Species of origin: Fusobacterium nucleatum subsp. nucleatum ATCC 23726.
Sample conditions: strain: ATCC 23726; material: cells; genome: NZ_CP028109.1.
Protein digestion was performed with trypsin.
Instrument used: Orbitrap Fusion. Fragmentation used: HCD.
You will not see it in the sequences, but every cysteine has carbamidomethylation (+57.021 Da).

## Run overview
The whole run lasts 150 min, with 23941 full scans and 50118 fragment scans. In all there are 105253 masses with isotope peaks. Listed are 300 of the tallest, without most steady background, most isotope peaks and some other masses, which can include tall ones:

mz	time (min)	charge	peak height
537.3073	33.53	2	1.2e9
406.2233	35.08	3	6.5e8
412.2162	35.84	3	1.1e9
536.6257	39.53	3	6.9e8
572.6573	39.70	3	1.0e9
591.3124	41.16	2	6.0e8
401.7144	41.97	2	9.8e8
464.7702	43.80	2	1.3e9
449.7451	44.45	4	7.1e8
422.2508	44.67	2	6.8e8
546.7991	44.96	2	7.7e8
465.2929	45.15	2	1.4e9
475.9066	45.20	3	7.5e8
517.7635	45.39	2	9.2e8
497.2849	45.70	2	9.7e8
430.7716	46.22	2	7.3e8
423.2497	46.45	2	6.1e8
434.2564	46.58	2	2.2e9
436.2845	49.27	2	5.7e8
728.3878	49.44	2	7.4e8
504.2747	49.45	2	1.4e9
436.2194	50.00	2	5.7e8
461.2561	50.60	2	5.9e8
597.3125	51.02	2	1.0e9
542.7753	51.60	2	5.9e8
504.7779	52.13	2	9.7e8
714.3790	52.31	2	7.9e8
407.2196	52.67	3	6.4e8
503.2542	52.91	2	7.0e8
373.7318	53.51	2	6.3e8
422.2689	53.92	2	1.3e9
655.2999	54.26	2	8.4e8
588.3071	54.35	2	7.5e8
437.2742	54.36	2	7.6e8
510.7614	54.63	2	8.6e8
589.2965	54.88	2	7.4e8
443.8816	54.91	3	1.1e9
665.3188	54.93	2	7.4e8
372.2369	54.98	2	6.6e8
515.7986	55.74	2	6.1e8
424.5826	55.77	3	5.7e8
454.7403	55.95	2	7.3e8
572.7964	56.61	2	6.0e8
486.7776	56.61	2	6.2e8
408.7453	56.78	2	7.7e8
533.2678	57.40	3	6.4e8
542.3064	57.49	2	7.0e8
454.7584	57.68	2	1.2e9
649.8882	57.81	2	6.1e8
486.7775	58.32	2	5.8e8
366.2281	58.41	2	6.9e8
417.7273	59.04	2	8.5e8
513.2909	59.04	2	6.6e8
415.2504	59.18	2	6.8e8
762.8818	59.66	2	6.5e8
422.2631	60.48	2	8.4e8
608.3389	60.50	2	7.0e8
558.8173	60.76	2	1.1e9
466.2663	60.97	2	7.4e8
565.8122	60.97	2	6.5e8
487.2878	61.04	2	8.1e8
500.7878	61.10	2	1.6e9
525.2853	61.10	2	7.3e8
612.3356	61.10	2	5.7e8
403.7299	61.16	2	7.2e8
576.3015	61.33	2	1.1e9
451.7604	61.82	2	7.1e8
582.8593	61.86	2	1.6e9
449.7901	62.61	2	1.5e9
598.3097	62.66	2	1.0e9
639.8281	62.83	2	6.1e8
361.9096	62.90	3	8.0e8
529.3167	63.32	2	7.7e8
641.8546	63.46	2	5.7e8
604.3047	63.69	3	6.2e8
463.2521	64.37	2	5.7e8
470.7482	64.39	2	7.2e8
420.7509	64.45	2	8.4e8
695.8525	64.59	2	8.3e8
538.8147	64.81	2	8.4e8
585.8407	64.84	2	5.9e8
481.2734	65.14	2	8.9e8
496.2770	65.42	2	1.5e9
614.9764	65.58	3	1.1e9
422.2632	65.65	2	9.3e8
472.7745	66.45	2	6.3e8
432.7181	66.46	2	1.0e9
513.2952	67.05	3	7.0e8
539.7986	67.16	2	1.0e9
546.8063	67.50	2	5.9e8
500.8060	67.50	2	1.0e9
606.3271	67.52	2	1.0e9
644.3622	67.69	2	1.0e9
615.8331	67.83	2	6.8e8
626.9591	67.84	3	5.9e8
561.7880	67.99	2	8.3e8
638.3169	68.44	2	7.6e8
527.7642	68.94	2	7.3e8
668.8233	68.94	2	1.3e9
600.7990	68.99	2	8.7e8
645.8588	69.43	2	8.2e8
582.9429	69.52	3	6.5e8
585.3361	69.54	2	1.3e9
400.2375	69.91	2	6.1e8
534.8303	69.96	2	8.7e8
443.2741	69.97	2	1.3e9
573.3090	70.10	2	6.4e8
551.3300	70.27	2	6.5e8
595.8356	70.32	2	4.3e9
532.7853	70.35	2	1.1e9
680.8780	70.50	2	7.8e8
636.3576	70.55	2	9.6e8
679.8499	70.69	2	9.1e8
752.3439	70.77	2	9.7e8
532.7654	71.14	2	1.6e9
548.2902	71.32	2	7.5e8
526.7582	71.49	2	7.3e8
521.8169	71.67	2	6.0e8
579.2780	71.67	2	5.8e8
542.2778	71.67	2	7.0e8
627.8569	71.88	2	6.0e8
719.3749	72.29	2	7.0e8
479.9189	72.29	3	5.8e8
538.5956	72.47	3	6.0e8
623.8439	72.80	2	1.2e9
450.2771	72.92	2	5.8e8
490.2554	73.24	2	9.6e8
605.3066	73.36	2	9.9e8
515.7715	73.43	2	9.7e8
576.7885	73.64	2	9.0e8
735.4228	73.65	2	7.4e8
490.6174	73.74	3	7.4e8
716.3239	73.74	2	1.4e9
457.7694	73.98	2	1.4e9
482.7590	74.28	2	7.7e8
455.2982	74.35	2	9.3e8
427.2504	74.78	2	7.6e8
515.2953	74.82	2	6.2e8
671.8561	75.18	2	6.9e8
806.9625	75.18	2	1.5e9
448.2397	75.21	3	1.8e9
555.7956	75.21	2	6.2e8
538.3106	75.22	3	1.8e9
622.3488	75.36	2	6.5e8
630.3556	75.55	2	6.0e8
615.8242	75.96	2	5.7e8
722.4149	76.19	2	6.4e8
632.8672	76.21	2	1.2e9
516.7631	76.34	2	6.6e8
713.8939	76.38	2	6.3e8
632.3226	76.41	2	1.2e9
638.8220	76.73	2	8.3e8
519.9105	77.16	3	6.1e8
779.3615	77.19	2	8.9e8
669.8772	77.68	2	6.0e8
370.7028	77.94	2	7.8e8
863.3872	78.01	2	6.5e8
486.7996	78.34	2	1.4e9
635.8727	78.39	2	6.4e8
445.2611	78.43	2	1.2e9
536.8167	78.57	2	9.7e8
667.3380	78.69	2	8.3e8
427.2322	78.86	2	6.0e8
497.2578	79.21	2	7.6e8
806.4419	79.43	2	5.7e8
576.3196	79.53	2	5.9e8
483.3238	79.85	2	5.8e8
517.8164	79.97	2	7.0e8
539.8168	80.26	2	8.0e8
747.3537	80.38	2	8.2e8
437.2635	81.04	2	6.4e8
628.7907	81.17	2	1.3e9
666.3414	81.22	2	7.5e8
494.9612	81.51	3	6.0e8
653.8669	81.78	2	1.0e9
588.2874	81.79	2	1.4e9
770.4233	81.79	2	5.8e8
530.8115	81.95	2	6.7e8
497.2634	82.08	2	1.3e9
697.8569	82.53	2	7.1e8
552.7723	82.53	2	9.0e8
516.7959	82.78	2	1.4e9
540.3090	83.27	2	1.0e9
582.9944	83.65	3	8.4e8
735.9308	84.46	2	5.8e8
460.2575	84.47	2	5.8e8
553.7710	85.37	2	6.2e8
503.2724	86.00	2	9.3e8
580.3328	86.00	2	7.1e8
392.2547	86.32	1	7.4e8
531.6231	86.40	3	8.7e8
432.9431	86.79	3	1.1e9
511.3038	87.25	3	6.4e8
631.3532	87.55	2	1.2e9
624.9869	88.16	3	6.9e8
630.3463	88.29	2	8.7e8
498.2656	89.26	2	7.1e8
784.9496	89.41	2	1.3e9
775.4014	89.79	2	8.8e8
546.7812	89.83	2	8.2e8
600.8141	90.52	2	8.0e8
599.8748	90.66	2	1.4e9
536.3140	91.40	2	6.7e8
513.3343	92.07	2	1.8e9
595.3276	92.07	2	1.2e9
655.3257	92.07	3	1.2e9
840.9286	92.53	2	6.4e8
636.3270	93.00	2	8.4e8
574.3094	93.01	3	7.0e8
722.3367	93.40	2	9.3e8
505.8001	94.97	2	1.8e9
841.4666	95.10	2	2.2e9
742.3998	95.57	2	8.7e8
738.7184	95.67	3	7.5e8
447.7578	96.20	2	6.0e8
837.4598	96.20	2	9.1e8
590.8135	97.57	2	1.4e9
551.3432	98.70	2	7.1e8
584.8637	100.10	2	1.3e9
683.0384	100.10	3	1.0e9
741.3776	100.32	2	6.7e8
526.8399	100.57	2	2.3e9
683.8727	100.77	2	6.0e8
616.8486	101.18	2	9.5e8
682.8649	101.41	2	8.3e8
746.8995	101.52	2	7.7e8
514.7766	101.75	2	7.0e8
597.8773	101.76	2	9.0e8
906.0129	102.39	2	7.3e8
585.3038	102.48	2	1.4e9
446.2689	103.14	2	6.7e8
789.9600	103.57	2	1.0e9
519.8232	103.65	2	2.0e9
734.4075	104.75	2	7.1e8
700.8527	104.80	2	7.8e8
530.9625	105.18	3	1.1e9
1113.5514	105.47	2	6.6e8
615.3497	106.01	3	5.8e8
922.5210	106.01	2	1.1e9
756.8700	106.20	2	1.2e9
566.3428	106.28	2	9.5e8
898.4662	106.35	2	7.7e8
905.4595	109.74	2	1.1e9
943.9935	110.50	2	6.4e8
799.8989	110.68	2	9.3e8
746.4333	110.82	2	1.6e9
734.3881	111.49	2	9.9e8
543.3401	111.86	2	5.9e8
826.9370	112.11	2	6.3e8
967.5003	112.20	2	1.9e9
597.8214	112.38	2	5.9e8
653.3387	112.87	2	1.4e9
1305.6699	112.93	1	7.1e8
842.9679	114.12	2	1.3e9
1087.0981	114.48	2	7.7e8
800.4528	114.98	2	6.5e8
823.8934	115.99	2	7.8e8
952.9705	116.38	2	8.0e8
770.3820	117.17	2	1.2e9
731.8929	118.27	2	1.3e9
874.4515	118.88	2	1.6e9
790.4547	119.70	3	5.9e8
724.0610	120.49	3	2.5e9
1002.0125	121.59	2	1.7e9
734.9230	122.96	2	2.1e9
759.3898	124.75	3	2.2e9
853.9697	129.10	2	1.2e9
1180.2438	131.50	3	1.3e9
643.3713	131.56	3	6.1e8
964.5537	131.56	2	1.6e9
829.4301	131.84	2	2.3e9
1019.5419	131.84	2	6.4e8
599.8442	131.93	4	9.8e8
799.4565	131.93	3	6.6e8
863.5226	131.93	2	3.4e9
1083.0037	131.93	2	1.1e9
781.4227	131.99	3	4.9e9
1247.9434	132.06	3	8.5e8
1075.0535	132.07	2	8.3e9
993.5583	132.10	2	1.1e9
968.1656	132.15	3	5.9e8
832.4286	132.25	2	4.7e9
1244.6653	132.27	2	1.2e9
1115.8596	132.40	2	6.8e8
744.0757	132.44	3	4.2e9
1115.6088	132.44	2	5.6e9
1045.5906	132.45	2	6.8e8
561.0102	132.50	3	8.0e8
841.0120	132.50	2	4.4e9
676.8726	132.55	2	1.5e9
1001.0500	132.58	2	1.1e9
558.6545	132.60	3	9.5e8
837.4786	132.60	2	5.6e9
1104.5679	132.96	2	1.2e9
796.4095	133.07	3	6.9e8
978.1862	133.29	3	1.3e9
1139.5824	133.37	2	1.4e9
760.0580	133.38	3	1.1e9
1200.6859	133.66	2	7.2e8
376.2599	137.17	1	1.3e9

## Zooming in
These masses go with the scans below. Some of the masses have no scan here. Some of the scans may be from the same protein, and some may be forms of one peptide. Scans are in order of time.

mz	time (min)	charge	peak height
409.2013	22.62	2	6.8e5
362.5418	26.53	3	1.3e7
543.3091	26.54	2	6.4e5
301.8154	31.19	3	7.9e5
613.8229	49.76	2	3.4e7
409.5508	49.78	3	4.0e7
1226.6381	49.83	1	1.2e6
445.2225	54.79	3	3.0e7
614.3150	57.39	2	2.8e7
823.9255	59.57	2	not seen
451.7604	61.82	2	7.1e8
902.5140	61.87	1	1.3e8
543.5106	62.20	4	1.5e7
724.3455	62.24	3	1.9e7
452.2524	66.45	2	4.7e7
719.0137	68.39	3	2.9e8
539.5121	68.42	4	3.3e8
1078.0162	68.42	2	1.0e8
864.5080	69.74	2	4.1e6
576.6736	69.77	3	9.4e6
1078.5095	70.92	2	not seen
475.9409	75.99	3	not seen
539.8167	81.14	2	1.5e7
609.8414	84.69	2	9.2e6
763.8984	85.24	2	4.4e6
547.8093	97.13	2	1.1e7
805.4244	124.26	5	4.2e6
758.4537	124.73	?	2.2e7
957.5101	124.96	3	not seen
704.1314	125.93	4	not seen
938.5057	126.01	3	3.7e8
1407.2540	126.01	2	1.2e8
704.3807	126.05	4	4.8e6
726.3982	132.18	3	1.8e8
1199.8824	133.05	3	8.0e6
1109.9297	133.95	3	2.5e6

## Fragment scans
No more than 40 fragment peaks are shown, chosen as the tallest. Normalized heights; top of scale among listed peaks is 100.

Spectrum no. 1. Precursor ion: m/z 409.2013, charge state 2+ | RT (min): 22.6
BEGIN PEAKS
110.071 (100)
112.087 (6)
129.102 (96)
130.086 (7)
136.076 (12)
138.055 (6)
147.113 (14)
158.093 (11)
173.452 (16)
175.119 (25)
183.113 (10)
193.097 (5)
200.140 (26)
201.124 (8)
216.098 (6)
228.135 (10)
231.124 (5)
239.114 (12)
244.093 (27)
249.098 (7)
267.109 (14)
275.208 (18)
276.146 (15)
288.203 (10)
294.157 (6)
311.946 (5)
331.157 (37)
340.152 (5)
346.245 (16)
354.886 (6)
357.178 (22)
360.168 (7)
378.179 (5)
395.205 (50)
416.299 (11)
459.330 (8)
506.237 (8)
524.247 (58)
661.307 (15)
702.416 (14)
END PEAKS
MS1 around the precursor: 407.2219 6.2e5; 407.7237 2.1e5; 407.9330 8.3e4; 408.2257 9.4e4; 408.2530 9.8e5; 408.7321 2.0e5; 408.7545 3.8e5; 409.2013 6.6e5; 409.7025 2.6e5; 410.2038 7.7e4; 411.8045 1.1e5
Candidate sequences:
  GVHEGYR (very likely, 95%)
Identified fragments: immonium H at 110.071, immonium R-NH3 at 112.087, a2 at 129.102, immonium Y at 136.076, y1-NH3 at 158.093, y1 at 175.119, internal HE-CO at 239.114, internal HE-H2O at 249.098, internal HE at 267.109, b3-H2O at 276.146, b3 at 294.157, y5^2 at 331.157, y3-NH3 at 378.179, y3 at 395.205, y4-H2O at 506.237, y4 at 524.247, y5 at 661.307
Apparently also in the isolation window: INEIAKK (2+, m/z 408.25): y1 at 147.113, b2 at 228.135, y2 at 275.208, y3 at 346.245, b3 at 357.178, y4 at 459.330, y6 at 702.416

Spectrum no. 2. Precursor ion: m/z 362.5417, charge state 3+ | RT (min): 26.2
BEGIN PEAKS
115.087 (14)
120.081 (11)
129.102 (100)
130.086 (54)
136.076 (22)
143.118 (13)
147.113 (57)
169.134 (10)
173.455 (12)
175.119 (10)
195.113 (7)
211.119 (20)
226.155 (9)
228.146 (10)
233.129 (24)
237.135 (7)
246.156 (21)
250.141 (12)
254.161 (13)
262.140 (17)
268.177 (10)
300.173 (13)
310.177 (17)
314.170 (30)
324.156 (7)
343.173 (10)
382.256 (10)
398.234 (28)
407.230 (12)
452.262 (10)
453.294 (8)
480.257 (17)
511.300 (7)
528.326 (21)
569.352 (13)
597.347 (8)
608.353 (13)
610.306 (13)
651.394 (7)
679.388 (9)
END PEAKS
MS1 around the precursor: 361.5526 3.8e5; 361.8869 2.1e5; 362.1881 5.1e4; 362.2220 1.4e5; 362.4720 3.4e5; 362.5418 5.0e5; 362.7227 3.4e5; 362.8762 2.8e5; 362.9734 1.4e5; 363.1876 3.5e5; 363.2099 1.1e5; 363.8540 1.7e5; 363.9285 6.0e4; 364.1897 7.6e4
Candidate sequences:
  AKRPPEPYK (near certain, 99%)
Identified fragments: y1-H2O at 129.102, y1-NH3 at 130.086, immonium Y at 136.076, y1 at 147.113, y2 at 310.177, internal PPE at 324.156, internal KRP at 382.256, y3 at 407.230, b4 at 453.294, internal RPPE at 480.257, a6 at 651.394, b6 at 679.388

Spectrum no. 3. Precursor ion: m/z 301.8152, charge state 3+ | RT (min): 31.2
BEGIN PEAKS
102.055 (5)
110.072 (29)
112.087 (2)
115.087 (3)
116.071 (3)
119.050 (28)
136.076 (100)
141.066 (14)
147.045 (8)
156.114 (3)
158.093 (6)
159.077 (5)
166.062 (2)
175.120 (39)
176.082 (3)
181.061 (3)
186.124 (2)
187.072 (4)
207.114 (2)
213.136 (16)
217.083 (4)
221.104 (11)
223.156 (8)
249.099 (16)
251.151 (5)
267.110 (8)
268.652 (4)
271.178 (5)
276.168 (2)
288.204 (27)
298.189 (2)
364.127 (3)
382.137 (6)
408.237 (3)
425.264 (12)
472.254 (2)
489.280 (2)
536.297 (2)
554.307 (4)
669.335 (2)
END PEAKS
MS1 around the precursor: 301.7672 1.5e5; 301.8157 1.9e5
Candidate sequences:
  YADEHIR (near certain, 99%)
Identified fragments: immonium E at 102.055, immonium H at 110.072, immonium R-NH3 at 112.087, immonium Y at 136.076, y1-NH3 at 158.093, internal AD-CO at 159.077, y1 at 175.120, internal AD at 187.072, a2 at 207.114, y3^2 at 213.136, internal HI-CO at 223.156, internal EH-H2O at 249.099, internal HI at 251.151, internal EH at 267.110, y4-H2O^2 at 268.652, y2-NH3 at 271.178, y2 at 288.204, internal DEH-H2O at 364.127, internal DEH at 382.137, y3-NH3 at 408.237, y3 at 425.264, y4-H2O at 536.297, y4 at 554.307, y5 at 669.335

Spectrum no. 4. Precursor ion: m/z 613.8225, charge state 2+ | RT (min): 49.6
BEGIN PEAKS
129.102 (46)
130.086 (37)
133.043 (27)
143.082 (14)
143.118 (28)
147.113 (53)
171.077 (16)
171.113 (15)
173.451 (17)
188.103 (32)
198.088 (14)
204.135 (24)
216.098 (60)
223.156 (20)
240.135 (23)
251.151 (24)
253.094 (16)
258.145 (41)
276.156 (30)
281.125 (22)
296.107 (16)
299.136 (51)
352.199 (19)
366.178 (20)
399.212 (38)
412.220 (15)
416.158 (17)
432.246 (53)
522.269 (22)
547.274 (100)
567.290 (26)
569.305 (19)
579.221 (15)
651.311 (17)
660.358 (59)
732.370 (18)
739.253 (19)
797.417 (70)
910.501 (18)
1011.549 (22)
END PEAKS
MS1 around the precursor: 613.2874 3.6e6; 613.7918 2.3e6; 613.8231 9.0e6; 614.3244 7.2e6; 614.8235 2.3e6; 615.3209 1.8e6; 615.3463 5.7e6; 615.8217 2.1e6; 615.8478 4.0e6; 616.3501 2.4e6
Candidate sequences:
  NTTIHIDGVEK (near certain, 99%)
Identified fragments: y1-H2O at 129.102, y1-NH3 at 130.086, y1 at 147.113, a2 at 188.103, b2-H2O at 198.088, b2 at 216.098, internal IH-CO at 223.156, internal IH at 251.151, y2-H2O at 258.145, y2 at 276.156, b3-H2O at 299.136, internal TIH at 352.199, internal HID at 366.178, y7^2 at 399.212, b4-H2O at 412.220, y4 at 432.246, y5 at 547.274, b5 at 567.290, y6 at 660.358, y7 at 797.417, y8 at 910.501, y9 at 1011.549

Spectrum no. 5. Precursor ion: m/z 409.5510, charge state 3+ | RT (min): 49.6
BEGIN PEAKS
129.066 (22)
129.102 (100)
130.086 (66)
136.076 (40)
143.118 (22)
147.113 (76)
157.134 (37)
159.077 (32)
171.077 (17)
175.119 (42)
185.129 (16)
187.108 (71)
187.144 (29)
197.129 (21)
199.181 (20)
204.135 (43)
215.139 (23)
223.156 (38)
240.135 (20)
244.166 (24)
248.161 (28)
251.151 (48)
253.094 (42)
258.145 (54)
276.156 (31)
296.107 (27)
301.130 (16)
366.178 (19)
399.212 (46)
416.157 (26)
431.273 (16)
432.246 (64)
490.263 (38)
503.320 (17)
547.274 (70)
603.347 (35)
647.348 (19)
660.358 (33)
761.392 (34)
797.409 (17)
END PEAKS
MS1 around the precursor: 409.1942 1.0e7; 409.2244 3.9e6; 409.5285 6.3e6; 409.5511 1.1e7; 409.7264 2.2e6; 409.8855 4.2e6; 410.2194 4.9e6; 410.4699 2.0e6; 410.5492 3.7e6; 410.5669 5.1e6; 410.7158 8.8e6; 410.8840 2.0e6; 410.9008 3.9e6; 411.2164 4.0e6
Same neutral mass as scan 4, in a different charge state and at about the same time. Recurring here: scan 4's y1, y2, y4, y5, y6, y7 and y7^2.
Candidate sequences:
  NTTIHIDGVEK (near certain, 99%)
Identified fragments: y1-H2O at 129.102, y1-NH3 at 130.086, y1 at 147.113, y2-H2O at 258.145, y2 at 276.156, internal HID at 366.178, y7^2 at 399.212, y4 at 432.246, y5 at 547.274, y6 at 660.358, y7 at 797.409

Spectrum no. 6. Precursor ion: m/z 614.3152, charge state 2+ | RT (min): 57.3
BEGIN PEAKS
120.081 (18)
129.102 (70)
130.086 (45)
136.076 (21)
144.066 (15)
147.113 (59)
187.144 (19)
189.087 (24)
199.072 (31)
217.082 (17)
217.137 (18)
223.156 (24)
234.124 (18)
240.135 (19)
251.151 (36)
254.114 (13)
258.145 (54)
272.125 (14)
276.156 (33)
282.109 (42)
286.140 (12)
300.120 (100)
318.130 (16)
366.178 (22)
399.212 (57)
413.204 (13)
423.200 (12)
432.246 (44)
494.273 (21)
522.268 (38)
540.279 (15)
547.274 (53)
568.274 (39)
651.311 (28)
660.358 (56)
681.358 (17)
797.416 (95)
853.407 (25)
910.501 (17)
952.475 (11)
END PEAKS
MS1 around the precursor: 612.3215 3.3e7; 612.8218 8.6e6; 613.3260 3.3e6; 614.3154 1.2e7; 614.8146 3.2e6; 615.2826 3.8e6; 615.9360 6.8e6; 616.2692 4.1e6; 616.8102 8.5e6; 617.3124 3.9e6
Against scan 5, this peptide measures about 0.98 Da heavier. The peaks in common include that scan's y1, y2, y4, y5, y6, y7 and y7^2.
Candidate sequences:
  N[Deamidated]TTIHIDGVEK (near certain, 99%)
Identified fragments: y1-H2O at 129.102, y1-NH3 at 130.086, y1 at 147.113, a2 at 189.087, b2-H2O at 199.072, b2 at 217.082, internal IH-CO at 223.156, internal IH at 251.151, y2-H2O at 258.145, internal DGV at 272.125, y2 at 276.156, internal IDG at 286.140, b3-H2O at 300.120, b3 at 318.130, internal HID at 366.178, y7^2 at 399.212, b4-H2O at 413.204, internal HIDG at 423.200, y4 at 432.246, a5 at 540.279, y5 at 547.274, b5 at 568.274, y6 at 660.358, b6 at 681.358, y7 at 797.416, b8 at 853.407, y8 at 910.501, b9 at 952.475

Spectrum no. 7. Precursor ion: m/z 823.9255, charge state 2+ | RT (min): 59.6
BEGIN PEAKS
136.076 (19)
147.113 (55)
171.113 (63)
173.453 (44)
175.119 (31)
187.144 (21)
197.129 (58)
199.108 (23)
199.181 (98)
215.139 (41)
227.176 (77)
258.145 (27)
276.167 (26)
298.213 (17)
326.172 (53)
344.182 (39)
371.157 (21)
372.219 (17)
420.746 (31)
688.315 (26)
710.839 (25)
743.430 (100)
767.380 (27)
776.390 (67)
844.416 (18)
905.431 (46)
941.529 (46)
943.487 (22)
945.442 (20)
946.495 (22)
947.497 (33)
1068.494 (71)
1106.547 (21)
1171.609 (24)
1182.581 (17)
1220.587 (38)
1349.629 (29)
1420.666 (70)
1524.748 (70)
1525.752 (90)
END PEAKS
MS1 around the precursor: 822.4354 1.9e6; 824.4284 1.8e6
Candidate sequences:
  ILAENYVRPDEAEK (near certain, 99%)
Identified fragments: immonium Y at 136.076, y1 at 147.113, a2 at 199.181, b2 at 227.176, y2-H2O at 258.145, b3 at 298.213, y6 at 688.315, y12^2 at 710.839, y13^2 at 767.380, y7 at 844.416, y8 at 943.487, y9 at 1106.547, b10 at 1171.609, y10 at 1220.587, y11 at 1349.629, y12 at 1420.666

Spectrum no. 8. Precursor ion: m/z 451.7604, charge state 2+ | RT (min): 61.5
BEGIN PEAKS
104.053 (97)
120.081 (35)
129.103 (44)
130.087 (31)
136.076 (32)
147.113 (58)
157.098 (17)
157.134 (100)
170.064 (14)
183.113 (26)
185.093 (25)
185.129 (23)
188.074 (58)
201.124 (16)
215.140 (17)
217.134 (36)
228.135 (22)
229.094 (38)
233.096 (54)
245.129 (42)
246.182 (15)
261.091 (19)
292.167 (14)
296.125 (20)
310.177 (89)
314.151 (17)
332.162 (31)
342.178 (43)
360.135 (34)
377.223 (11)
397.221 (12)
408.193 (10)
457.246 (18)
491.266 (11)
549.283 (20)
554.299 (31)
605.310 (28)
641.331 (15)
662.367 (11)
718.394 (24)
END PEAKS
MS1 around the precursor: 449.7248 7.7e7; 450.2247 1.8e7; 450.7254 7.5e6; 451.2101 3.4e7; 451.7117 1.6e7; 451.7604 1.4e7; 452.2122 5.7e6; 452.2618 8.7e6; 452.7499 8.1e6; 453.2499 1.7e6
Candidate sequences:
  ALINNMVK (near certain, 99%)
Identified fragments: immonium M at 104.053, y1-H2O at 129.103, y1-NH3 at 130.087, y1 at 147.113, a2 at 157.134, b2 at 185.129, y2 at 246.182, internal INN at 342.178, internal NNM at 360.135, y3 at 377.223, y4 at 491.266, y5 at 605.310, y6 at 718.394

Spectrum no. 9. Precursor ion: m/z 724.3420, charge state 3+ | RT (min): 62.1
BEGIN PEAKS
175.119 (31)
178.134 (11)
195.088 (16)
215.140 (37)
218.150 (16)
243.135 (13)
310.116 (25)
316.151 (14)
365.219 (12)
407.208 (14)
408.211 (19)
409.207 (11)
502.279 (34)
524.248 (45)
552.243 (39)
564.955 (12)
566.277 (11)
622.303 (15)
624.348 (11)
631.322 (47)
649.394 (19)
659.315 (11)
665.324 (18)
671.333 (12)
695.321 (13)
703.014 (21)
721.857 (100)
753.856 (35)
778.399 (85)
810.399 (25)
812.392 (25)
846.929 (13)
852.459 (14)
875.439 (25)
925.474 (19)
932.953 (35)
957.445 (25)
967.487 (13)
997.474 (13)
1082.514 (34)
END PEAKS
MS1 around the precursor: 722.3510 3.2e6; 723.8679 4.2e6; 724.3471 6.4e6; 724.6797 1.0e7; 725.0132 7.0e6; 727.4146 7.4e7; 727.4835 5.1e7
Candidate sequences:
  LEDGHITVERPNDEPFM[Oxidation]R (very likely, 90%)
Identified fragments: y1 at 175.119, a2 at 215.140, b2 at 243.135, internal DGH at 310.116, y4-CH4SO at 502.279, a5 at 524.248, b5 at 552.243, y4 at 566.277, y5-CH4SO at 631.322, b6 at 665.324, y5 at 695.321, parent-CH4SO^3 at 703.014, y12-CH4SO^2 at 721.857, y12^2 at 753.856, y13-CH4SO^2 at 778.399, y13^2 at 810.399, y8-CH4SO at 957.445

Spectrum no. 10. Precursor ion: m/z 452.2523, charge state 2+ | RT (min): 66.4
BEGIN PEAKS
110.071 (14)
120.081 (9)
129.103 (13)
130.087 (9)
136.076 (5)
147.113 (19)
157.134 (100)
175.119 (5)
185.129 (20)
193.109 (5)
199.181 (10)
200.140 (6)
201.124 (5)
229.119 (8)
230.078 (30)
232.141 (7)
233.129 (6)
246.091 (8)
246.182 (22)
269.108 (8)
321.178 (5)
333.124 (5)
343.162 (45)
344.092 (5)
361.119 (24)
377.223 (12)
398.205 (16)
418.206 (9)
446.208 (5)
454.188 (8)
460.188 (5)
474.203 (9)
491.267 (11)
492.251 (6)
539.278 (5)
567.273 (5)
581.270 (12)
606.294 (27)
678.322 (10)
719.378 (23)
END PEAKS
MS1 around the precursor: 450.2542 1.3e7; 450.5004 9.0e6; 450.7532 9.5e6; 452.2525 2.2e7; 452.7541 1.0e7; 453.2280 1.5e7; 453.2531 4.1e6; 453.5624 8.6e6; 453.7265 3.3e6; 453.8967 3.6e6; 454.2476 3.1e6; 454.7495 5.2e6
Against scan 8, this peptide measures about 0.98 Da heavier. The peaks in common include scan 8's b2, y1, y2 and y3. Shifted by that mass: scan 8's y4 to 492.251, y5 to 606.294, y6 to 719.378.
Candidate sequences:
  ALINN[Deamidated]MVK (toss-up, 55%)
  ALIN[Deamidated]NMVK (toss-up, 45%)
The doubt is over which residue is modified.
Identified fragments (first sequence): y1-H2O at 129.103, y1-NH3 at 130.087, y1 at 147.113, a2 at 157.134, b2 at 185.129, internal NN[Deamidated] at 230.078, y2 at 246.182, internal INN[Deamidated] at 343.162, internal NN[Deamidated]M at 361.119, y3 at 377.223, internal NN[Deamidated]MV at 460.188, internal INN[Deamidated]M at 474.203, y4 at 492.251, y5 at 606.294, y6 at 719.378

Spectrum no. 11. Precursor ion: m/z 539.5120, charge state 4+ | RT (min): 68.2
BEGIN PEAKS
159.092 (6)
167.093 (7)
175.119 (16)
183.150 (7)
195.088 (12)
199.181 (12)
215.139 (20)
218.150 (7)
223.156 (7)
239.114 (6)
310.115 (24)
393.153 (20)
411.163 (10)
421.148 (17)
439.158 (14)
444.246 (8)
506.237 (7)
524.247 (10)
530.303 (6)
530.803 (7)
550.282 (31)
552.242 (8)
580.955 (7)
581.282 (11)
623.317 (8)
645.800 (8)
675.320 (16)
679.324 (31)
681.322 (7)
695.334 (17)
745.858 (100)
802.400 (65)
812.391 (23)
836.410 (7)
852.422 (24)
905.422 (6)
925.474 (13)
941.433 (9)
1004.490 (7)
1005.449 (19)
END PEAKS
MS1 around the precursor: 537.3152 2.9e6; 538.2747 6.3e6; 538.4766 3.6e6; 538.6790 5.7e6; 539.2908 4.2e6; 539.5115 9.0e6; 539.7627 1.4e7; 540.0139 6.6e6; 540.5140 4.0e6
Against scan 9, the neutral mass is about 15.99 Da lighter. Shared peaks include that scan's b5 and y1. Moved by the same mass, divided by the ion's charge: that scan's y4 to 550.282, y5 to 679.324, y12^2 to 745.858, y13^2 to 802.400.
Candidate sequences:
  LEDGHITVERPNDEPFMR (near certain, 99%)
Identified fragments: internal GH-CO at 167.093, y1 at 175.119, internal GH at 195.088, a2 at 215.139, internal DGH at 310.115, internal EDGH at 439.158, a5 at 524.247, y4 at 550.282, b5 at 552.242, y14^3 at 580.955, y9^2 at 581.282, y10^2 at 645.800, y5 at 679.324, y17^3 at 681.322, y11^2 at 695.334, y12^2 at 745.858, y13^2 at 802.400, y8 at 1005.449

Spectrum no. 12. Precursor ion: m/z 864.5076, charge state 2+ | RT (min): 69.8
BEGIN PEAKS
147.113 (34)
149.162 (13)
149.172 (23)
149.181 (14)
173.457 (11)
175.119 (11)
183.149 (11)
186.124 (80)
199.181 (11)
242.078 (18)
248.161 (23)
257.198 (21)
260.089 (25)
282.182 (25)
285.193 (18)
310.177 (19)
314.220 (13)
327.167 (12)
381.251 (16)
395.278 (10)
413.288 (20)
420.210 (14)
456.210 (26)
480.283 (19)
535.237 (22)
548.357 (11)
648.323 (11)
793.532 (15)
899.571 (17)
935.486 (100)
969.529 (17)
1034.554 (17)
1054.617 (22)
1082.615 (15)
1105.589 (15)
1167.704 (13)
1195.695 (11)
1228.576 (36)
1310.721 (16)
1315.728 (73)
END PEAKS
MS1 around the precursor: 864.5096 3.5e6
Candidate sequences:
  VGKKPIAVPSGVDFSVK (very likely, 90%)
Identified fragments: y1 at 147.113, a3 at 257.198, internal PIA at 282.182, b3 at 285.193, internal GKK at 314.220, internal PIAV at 381.251, b4-H2O at 395.278, b4 at 413.288, internal PSGVD at 456.210, y4 at 480.283, b8 at 793.532, y9 at 935.486, y10 at 1034.554, y11 at 1105.589, y13 at 1315.728

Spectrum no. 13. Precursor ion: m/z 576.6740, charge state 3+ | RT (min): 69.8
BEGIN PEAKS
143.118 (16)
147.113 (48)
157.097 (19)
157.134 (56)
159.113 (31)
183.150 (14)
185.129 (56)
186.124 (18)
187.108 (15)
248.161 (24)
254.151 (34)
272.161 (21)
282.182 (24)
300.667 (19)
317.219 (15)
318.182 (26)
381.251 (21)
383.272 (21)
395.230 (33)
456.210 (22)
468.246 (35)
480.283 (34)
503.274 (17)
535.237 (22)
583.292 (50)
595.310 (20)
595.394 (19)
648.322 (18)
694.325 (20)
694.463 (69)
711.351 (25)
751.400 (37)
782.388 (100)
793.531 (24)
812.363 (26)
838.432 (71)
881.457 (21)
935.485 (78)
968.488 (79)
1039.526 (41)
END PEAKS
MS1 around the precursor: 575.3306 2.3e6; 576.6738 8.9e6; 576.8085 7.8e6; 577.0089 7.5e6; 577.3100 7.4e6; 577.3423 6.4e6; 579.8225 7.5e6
Same neutral mass as scan 12, in a different charge state and at about the same time. Recurring here: that scan's b8, y1, y4 and y9.
Candidate sequences:
  VGKKPIAVPSGVDFSVK (near certain, 99%)
Identified fragments: y1 at 147.113, b2 at 157.097, internal PIA at 282.182, internal PIAV at 381.251, internal PSGVD at 456.210, y9^2 at 468.246, y4 at 480.283, y5 at 595.310, b7 at 694.463, y7 at 751.400, b8 at 793.531, y8 at 838.432, y9 at 935.485
Apparently also in the isolation window: IASVAQGMFTK (2+, m/z 576.81): b2 at 185.129, y2 at 248.161, b3 at 272.161, y3 at 395.230, y5 at 583.292, y6 at 711.351, y7 at 782.388, y8 at 881.457, y9 at 968.488, y10 at 1039.526

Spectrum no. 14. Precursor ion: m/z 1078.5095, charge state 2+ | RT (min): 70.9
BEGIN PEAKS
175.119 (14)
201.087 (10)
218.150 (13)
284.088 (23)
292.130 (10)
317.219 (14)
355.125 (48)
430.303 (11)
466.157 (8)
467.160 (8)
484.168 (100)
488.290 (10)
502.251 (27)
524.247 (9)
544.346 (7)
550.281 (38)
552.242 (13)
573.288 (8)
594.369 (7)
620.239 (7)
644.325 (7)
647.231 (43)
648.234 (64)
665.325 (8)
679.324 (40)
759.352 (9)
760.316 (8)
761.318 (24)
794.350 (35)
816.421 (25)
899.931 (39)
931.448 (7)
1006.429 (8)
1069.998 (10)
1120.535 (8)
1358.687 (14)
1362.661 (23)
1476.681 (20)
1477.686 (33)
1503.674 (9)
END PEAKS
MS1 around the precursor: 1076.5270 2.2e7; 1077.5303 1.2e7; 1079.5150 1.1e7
Relative to scan 11, the neutral mass is about 0.99 Da heavier. The peaks in common include scan 11's b5, y1, y4 and y5. Moved by the same mass: scan 11's y8 to 1006.429.
Candidate sequences:
  LEDGHITVERPN[Deamidated]DEPFMR (very likely, 90%)
Identified fragments: y1 at 175.119, a5 at 524.247, y4 at 550.281, b5 at 552.242, b6 at 665.325, y5 at 679.324, y6 at 794.350, y15^2 at 899.931, y8 at 1006.429, parent-NH3^2 at 1069.998, b12 at 1362.661, b13 at 1477.686

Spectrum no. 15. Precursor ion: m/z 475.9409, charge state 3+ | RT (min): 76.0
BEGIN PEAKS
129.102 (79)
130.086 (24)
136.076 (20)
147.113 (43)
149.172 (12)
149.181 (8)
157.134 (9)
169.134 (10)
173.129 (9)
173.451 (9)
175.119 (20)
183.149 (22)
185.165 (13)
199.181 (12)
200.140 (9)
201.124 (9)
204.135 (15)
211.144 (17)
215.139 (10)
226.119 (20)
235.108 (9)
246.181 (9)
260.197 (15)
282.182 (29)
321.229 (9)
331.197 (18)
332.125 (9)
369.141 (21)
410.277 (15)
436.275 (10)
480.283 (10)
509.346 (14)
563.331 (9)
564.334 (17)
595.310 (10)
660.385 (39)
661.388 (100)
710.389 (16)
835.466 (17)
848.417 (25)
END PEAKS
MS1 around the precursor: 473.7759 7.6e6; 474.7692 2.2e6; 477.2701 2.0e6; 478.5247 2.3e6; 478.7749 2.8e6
Candidate sequences:
  KPIAVPS[Dehydrated]GVDFSVK (long shot, 35%)
Identified fragments: y1-H2O at 129.102, y1-NH3 at 130.086, y1 at 147.113, y2 at 246.181, b3-H2O at 321.229, b4 at 410.277, y4 at 480.283, b5 at 509.346, y5 at 595.310

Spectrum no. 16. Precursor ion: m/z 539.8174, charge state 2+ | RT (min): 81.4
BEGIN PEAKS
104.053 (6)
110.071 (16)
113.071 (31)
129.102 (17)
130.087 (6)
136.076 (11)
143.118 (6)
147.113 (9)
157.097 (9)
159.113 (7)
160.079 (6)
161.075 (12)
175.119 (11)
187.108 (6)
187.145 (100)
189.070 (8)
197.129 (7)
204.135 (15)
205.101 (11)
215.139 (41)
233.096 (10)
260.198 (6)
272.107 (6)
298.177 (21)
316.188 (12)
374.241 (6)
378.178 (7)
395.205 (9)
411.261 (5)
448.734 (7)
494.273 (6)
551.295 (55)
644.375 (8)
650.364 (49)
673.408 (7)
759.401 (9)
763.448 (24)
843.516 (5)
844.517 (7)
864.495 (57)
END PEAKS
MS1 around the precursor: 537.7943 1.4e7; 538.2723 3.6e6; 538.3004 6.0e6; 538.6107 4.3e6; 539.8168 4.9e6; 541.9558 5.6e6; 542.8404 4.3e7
Candidate sequences:
  TLTLVGVGYR (near certain, 99%)
Identified fragments: internal VG-CO at 129.102, immonium Y at 136.076, internal VG at 157.097, y1 at 175.119, a2 at 187.145, b2-H2O at 197.129, b2 at 215.139, b3-H2O at 298.177, b3 at 316.188, y3-NH3 at 378.178, y3 at 395.205, b4-H2O at 411.261, y4 at 494.273, y5 at 551.295, y6 at 650.364, y7 at 763.448, y8 at 864.495

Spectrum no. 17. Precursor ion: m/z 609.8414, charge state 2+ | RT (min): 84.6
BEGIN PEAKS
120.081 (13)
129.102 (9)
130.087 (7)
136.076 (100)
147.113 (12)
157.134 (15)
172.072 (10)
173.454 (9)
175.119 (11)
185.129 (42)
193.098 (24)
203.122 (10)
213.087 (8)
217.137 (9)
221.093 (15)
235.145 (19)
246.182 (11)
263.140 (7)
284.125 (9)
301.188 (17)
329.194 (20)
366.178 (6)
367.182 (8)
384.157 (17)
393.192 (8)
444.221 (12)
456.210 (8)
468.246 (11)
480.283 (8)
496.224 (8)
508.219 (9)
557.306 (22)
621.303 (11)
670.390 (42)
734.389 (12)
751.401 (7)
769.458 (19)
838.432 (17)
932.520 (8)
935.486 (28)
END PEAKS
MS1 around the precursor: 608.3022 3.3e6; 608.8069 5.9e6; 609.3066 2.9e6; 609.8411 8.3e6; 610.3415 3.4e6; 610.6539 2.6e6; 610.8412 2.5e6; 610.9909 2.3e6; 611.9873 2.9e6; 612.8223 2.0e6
Relative to scan 13, this peptide measures about 509.33 Da lighter. Recurring here: that scan's y1, y4, y7, y8, y9 and y9^2. Moved by the same mass: that scan's b7 to 185.129 (b2 here).
Candidate sequences:
  IAVPSGVDFSVK (near certain, 99%)
Identified fragments: immonium F at 120.081, y1-H2O at 129.102, y1-NH3 at 130.087, y1 at 147.113, a2 at 157.134, b2 at 185.129, y2 at 246.182, internal PSGVD at 456.210, y9^2 at 468.246, y4 at 480.283, y7 at 751.401, y8 at 838.432, y9 at 935.486

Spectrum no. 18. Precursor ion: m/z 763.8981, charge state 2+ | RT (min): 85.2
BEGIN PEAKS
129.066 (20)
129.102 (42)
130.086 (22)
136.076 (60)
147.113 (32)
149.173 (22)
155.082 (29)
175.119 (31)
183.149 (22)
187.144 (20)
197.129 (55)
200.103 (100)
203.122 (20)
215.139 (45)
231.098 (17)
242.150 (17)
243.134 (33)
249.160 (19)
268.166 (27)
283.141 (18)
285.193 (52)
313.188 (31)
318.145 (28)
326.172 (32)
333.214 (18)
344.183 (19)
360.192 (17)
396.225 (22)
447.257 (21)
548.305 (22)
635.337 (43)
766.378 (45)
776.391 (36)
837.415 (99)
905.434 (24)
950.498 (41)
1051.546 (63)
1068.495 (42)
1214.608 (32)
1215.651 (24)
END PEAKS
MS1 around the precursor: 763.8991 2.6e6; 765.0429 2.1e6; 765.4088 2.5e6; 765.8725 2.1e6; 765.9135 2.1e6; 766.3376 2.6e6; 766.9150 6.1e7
Candidate sequences:
  AGALYTIAMSTNSVK (near certain, 99%)
Identified fragments: b2 at 129.066, y1-H2O at 129.102, y1-NH3 at 130.086, immonium Y at 136.076, y1 at 147.113, internal TI-CO at 187.144, internal TI-H2O at 197.129, b3 at 200.103, internal TI at 215.139, internal GAL at 242.150, a4 at 285.193, b4 at 313.188, y3 at 333.214, y4 at 447.257, y5 at 548.305, y6 at 635.337, y7 at 766.378, y8 at 837.415, y9 at 950.498, y10 at 1051.546, y11 at 1214.608

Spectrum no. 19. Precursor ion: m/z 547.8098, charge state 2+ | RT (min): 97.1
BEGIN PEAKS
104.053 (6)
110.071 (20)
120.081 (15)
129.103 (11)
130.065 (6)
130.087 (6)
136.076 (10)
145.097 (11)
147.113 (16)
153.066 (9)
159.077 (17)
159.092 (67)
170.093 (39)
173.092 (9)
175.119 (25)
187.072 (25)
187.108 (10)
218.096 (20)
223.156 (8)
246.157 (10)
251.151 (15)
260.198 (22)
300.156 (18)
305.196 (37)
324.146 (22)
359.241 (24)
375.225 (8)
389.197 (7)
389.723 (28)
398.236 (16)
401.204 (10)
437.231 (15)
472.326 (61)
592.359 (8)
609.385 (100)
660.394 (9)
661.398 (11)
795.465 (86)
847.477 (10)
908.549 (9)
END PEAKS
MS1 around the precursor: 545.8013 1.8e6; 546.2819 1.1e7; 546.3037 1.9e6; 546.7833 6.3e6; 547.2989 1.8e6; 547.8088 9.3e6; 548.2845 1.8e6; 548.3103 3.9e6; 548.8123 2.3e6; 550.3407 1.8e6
Candidate sequences:
  DAIWHLLAR (near certain, 99%)
Identified fragments: immonium H at 110.071, a2 at 159.077, immonium W at 159.092, y1 at 175.119, b2 at 187.072, internal HL-CO at 223.156, y2 at 246.157, internal HL at 251.151, b3 at 300.156, y5^2 at 305.196, internal WH at 324.146, y3 at 359.241, y6-NH3^2 at 389.723, y6^2 at 398.236, internal IWH at 437.231, y4 at 472.326, y5-NH3 at 592.359, y5 at 609.385, y6 at 795.465, y7 at 908.549

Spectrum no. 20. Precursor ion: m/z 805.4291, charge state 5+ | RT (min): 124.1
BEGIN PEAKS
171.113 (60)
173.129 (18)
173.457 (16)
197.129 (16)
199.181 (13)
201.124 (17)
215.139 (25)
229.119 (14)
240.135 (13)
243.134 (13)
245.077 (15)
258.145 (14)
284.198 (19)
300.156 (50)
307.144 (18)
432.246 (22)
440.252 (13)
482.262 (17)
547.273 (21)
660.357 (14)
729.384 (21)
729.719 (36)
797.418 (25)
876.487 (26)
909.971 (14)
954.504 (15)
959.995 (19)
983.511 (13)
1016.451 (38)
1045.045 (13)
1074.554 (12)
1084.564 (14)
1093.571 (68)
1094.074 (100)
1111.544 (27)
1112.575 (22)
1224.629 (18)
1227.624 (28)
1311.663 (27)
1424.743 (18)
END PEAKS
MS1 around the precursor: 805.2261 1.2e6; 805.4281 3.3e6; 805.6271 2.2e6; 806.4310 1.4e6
Candidate sequences:
  GLEISLGYSHPVIIDEIPGITFSVEKN[Deamidated]TTIHIDGVEK as its M+1 isotope (very likely, 90%)
Identified fragments: b2 at 171.113, internal IS-CO at 173.129, internal PV at 197.129, internal IS at 201.124, internal IT at 215.139, internal ID at 229.119, internal LE at 243.134, internal DE at 245.077, y2-H2O at 258.145, b3 at 300.156, y4 at 432.246, b5-H2O at 482.262, y5 at 547.273, y6 at 660.357, y20^3 at 729.384, y20^3 isotope at 729.719, y7 at 797.418, y17^2 at 959.995, y19^2 at 1045.045, y20-H2O^2 at 1084.564, y20^2 at 1093.571, y20^2 isotope at 1094.074, y11 at 1227.624

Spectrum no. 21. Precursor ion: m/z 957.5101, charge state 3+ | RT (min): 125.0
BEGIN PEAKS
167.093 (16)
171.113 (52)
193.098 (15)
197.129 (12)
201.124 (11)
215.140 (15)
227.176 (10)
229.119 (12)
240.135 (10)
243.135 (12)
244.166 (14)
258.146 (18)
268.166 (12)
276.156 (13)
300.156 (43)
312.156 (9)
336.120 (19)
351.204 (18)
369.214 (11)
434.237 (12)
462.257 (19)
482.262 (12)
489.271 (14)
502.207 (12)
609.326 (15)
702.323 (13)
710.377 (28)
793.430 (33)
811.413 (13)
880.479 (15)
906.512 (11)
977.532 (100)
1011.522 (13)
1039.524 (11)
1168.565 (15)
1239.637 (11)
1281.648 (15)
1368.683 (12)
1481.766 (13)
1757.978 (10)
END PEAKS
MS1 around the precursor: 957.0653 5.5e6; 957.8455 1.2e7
Candidate sequences: none found

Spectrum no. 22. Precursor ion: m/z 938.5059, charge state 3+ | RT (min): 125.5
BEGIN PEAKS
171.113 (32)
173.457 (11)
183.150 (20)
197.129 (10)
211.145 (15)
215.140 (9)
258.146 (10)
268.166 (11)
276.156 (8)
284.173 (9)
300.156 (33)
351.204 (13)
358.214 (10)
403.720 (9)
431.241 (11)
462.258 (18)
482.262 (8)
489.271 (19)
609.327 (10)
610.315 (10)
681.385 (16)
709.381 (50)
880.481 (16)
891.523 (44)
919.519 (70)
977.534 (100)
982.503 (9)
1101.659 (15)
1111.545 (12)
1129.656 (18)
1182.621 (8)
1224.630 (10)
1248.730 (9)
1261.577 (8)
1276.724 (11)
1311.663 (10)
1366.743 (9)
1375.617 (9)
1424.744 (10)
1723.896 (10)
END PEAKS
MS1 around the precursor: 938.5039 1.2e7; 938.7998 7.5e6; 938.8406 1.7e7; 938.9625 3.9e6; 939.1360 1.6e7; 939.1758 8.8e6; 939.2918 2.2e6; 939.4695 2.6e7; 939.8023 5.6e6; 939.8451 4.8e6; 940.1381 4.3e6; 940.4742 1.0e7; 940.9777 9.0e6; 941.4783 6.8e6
Candidate sequences:
  GLEISLGYSHPVIIDEIPGITFSVEK (very likely, 90%)
Identified fragments: b2 at 171.113, internal IP-CO at 183.150, internal PV at 197.129, internal IP at 211.145, internal IT at 215.140, y2-H2O at 258.146, internal IPG at 268.166, y2 at 276.156, b3 at 300.156, y7-NH3^2 at 403.720, y4 at 462.258, b5-H2O at 482.262, y9^2 at 489.271, y5 at 609.327, y8 at 880.481, y9 at 977.534, b13 at 1366.743, b16 at 1723.896

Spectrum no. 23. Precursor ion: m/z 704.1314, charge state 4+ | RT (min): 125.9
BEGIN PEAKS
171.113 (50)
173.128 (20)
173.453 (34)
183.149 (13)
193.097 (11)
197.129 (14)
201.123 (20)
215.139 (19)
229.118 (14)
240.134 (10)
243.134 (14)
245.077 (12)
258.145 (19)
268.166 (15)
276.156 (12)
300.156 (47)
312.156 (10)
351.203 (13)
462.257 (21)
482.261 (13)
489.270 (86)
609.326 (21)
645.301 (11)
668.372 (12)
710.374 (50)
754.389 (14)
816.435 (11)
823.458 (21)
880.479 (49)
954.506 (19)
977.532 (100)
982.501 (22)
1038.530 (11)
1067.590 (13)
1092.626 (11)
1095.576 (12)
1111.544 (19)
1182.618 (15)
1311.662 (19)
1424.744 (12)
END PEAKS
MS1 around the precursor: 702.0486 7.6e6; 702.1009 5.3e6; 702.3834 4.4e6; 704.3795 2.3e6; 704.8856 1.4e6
The same neutral mass as scan 22, at another charge and at about the same time. The peaks in common include scan 22's b2, b3, y2, y4, y5, y8, y9 and y9^2.
Candidate sequences:
  GLEISLGYSHPVIIDEIPGITFSVEK (very likely, 90%)
Identified fragments: b2 at 171.113, internal IS-CO at 173.128, internal PV at 197.129, internal IS at 201.123, internal IT at 215.139, internal ID at 229.118, internal LE at 243.134, internal DE at 245.077, y2-H2O at 258.145, internal IPG at 268.166, y2 at 276.156, b3 at 300.156, y4 at 462.257, b5-H2O at 482.261, y9^2 at 489.270, y5 at 609.326, y6 at 710.374, y7 at 823.458, y8 at 880.479, y9 at 977.532

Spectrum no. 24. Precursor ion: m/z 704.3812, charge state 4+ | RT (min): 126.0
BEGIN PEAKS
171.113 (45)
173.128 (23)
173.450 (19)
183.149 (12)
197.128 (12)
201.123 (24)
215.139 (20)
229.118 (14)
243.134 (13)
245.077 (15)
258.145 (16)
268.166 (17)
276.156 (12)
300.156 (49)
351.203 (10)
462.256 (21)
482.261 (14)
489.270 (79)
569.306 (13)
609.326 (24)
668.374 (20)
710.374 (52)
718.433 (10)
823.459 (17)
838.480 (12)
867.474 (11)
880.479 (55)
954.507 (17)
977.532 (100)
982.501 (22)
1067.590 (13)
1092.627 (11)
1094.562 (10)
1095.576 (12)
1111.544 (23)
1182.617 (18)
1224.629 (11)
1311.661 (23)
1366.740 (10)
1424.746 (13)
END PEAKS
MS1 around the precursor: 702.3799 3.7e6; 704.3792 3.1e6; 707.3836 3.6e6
Candidate sequences:
  GLEISLGYSHPVIIDEIPGITFSVEK as its M+1 isotope (very likely, 90%)
Identified fragments: b2 at 171.113, internal IS-CO at 173.128, internal PV at 197.128, internal IS at 201.123, internal IT at 215.139, internal ID at 229.118, internal LE at 243.134, internal DE at 245.077, y2-H2O at 258.145, internal IPG at 268.166, y2 at 276.156, b3 at 300.156, y4 at 462.256, b5-H2O at 482.261, y9^2 at 489.270, y5 at 609.326, y6 at 710.374, y7 at 823.459, y8 at 880.479, y9 at 977.532, b13 at 1366.740

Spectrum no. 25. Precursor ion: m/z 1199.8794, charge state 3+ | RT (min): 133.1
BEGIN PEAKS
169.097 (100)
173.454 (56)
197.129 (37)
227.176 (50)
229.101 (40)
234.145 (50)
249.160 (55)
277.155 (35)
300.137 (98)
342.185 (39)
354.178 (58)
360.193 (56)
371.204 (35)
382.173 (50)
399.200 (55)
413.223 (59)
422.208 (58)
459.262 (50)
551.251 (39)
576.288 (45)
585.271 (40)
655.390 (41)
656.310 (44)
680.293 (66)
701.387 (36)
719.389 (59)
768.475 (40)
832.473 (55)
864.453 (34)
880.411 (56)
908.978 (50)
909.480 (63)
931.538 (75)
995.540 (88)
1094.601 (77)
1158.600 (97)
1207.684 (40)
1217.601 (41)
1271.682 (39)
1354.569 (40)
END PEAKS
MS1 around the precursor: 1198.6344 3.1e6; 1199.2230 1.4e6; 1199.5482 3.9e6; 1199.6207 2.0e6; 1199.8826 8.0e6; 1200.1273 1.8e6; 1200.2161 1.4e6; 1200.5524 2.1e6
Candidate sequences:
  GGANVPVYVLEYLLGMYCNQTDEESIEEGMSK as its M+2 isotope (long shot, 25%)
  GGANVPVYVLEYLLGMYCN[Deamidated]QTDEESIEEGMSK as its M+1 isotope (long shot, 25%)
  GGANVPVYVLEYLLGMYCNQ[Deamidated]TDEESIEEGMSK as its M+1 isotope (long shot, 5%)
Deamidation and a 13C precursor both add about 1 Da.
Identified fragments (first sequence): y2 at 234.145, a5 at 371.204, b5-NH3 at 382.173, b5 at 399.200, y4 at 422.208, y5 at 551.251, y6 at 680.293, y8 at 880.411, y12 at 1354.569

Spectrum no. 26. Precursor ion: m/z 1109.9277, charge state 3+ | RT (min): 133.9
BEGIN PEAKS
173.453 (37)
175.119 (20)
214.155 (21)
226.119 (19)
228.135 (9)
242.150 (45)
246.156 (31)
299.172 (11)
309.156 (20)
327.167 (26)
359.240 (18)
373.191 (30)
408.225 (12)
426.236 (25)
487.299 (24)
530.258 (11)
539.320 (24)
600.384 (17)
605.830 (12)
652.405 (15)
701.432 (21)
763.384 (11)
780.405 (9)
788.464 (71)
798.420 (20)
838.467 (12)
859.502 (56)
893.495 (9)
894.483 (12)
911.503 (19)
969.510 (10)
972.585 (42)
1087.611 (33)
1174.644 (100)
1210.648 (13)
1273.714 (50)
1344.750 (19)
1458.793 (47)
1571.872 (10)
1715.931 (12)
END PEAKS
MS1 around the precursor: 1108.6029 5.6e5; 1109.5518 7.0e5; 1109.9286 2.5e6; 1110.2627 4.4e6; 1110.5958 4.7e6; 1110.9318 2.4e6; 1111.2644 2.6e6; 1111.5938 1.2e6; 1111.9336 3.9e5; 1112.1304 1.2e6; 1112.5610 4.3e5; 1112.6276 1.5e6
Candidate sequences:
  QLMPQTVILGEMALSGSINAVSDLASTLQIAR (near certain, 99%)
Identified fragments: y1 at 175.119, a2 at 214.155, internal PQ at 226.119, internal IN at 228.135, b2 at 242.150, y2 at 246.156, internal INA at 299.172, internal PQT-H2O at 309.156, internal PQT at 327.167, y3 at 359.240, b3 at 373.191, internal PQTV at 426.236, y4 at 487.299, internal PQTVI at 539.320, y5 at 600.384, internal PQTVIL at 652.405, y6 at 701.432, b7-H2O at 780.405, y7 at 788.464, b7 at 798.420, y8 at 859.502, b8-H2O at 893.495, b8-NH3 at 894.483, b8 at 911.503, y9 at 972.585, y10 at 1087.611, y11 at 1174.644, b11 at 1210.648, y12 at 1273.714, y13 at 1344.750, y14 at 1458.793, y15 at 1571.872, y17 at 1715.931

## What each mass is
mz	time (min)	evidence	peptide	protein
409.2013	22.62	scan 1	GVHEGYR	rplF
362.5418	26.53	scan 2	AKRPPEPYK	rplF
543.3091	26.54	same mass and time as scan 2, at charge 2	AKRPPEPYK	rplF
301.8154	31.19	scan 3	YADEHIR	rplF
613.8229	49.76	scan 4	NTTIHIDGVEK	rplF
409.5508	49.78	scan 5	NTTIHIDGVEK	rplF
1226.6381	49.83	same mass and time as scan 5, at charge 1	NTTIHIDGVEK	rplF
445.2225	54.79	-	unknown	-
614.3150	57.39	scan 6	N[Deamidated]TTIHIDGVEK	rplF
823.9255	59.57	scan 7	ILAENYVRPDEAEK	Uncharacterized protein (D5RDP1)
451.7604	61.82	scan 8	ALINNMVK	rplF
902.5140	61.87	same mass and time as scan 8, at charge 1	ALINNMVK	rplF
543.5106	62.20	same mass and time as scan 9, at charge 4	LEDGHITVERPNDEPFM[Oxidation]R	rplF
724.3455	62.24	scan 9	LEDGHITVERPNDEPFM[Oxidation]R	rplF
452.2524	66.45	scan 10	ALINN[Deamidated]MVK (site uncertain)	rplF
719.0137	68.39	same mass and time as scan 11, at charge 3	LEDGHITVERPNDEPFMR	rplF
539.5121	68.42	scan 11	LEDGHITVERPNDEPFMR	rplF
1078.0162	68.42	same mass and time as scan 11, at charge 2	LEDGHITVERPNDEPFMR	rplF
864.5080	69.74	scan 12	VGKKPIAVPSGVDFSVK	rplF
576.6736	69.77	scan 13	VGKKPIAVPSGVDFSVK	rplF
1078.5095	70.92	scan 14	LEDGHITVERPN[Deamidated]DEPFMR	rplF
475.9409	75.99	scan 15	KPIAVPS[Dehydrated]GVDFSVK (only a guess)	rplF, if the peptide is right
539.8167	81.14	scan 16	TLTLVGVGYR	rplF
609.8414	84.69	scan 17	IAVPSGVDFSVK	rplF
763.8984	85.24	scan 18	AGALYTIAMSTNSVK	Uncharacterized protein (D5RDP1)
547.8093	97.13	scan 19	DAIWHLLAR	Uncharacterized protein (D5RDP1)
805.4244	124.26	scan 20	GLEISLGYSHPVIIDEIPGITFSVEKN[Deamidated]TTIHIDGVEK as its M+1 isotope	rplF
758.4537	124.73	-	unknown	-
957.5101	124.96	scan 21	unknown	-
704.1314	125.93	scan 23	GLEISLGYSHPVIIDEIPGITFSVEK	rplF
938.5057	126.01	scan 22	GLEISLGYSHPVIIDEIPGITFSVEK	rplF
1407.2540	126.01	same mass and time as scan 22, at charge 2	GLEISLGYSHPVIIDEIPGITFSVEK	rplF
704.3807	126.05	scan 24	GLEISLGYSHPVIIDEIPGITFSVEK as its M+1 isotope	rplF
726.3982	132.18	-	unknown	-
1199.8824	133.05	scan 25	GGANVPVYVLEYLLGMYCNQTDEESIEEGMSK as its M+2 isotope (only a guess)	Uncharacterized protein (D5RDP1), if the peptide is right
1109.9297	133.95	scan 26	QLMPQTVILGEMALSGSINAVSDLASTLQIAR	Uncharacterized protein (D5RDP1)

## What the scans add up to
- Scans 1, 2, 3, 4, 5, 6, 8, 9, 10, 11, 12, 13, 14, 16, 17, 20, 22, 23 and 24: 11 peptides of Large ribosomal subunit protein uL6 (rplF, Q8RIH1). These scans cover residues 4-20, 45-62, 70-84, 86-95, 102-138, 150-158 and 164-170 of its 177 residues. Scan 15 may belong here too.
- Scans 7, 18, 19 and 26: 4 peptides of Uncharacterized protein (HMPREF0397_1326, D5RDP1). These scans cover residues 61-74, 200-208, 495-509 and 593-624 of its 671 residues. Scan 25 may belong here too.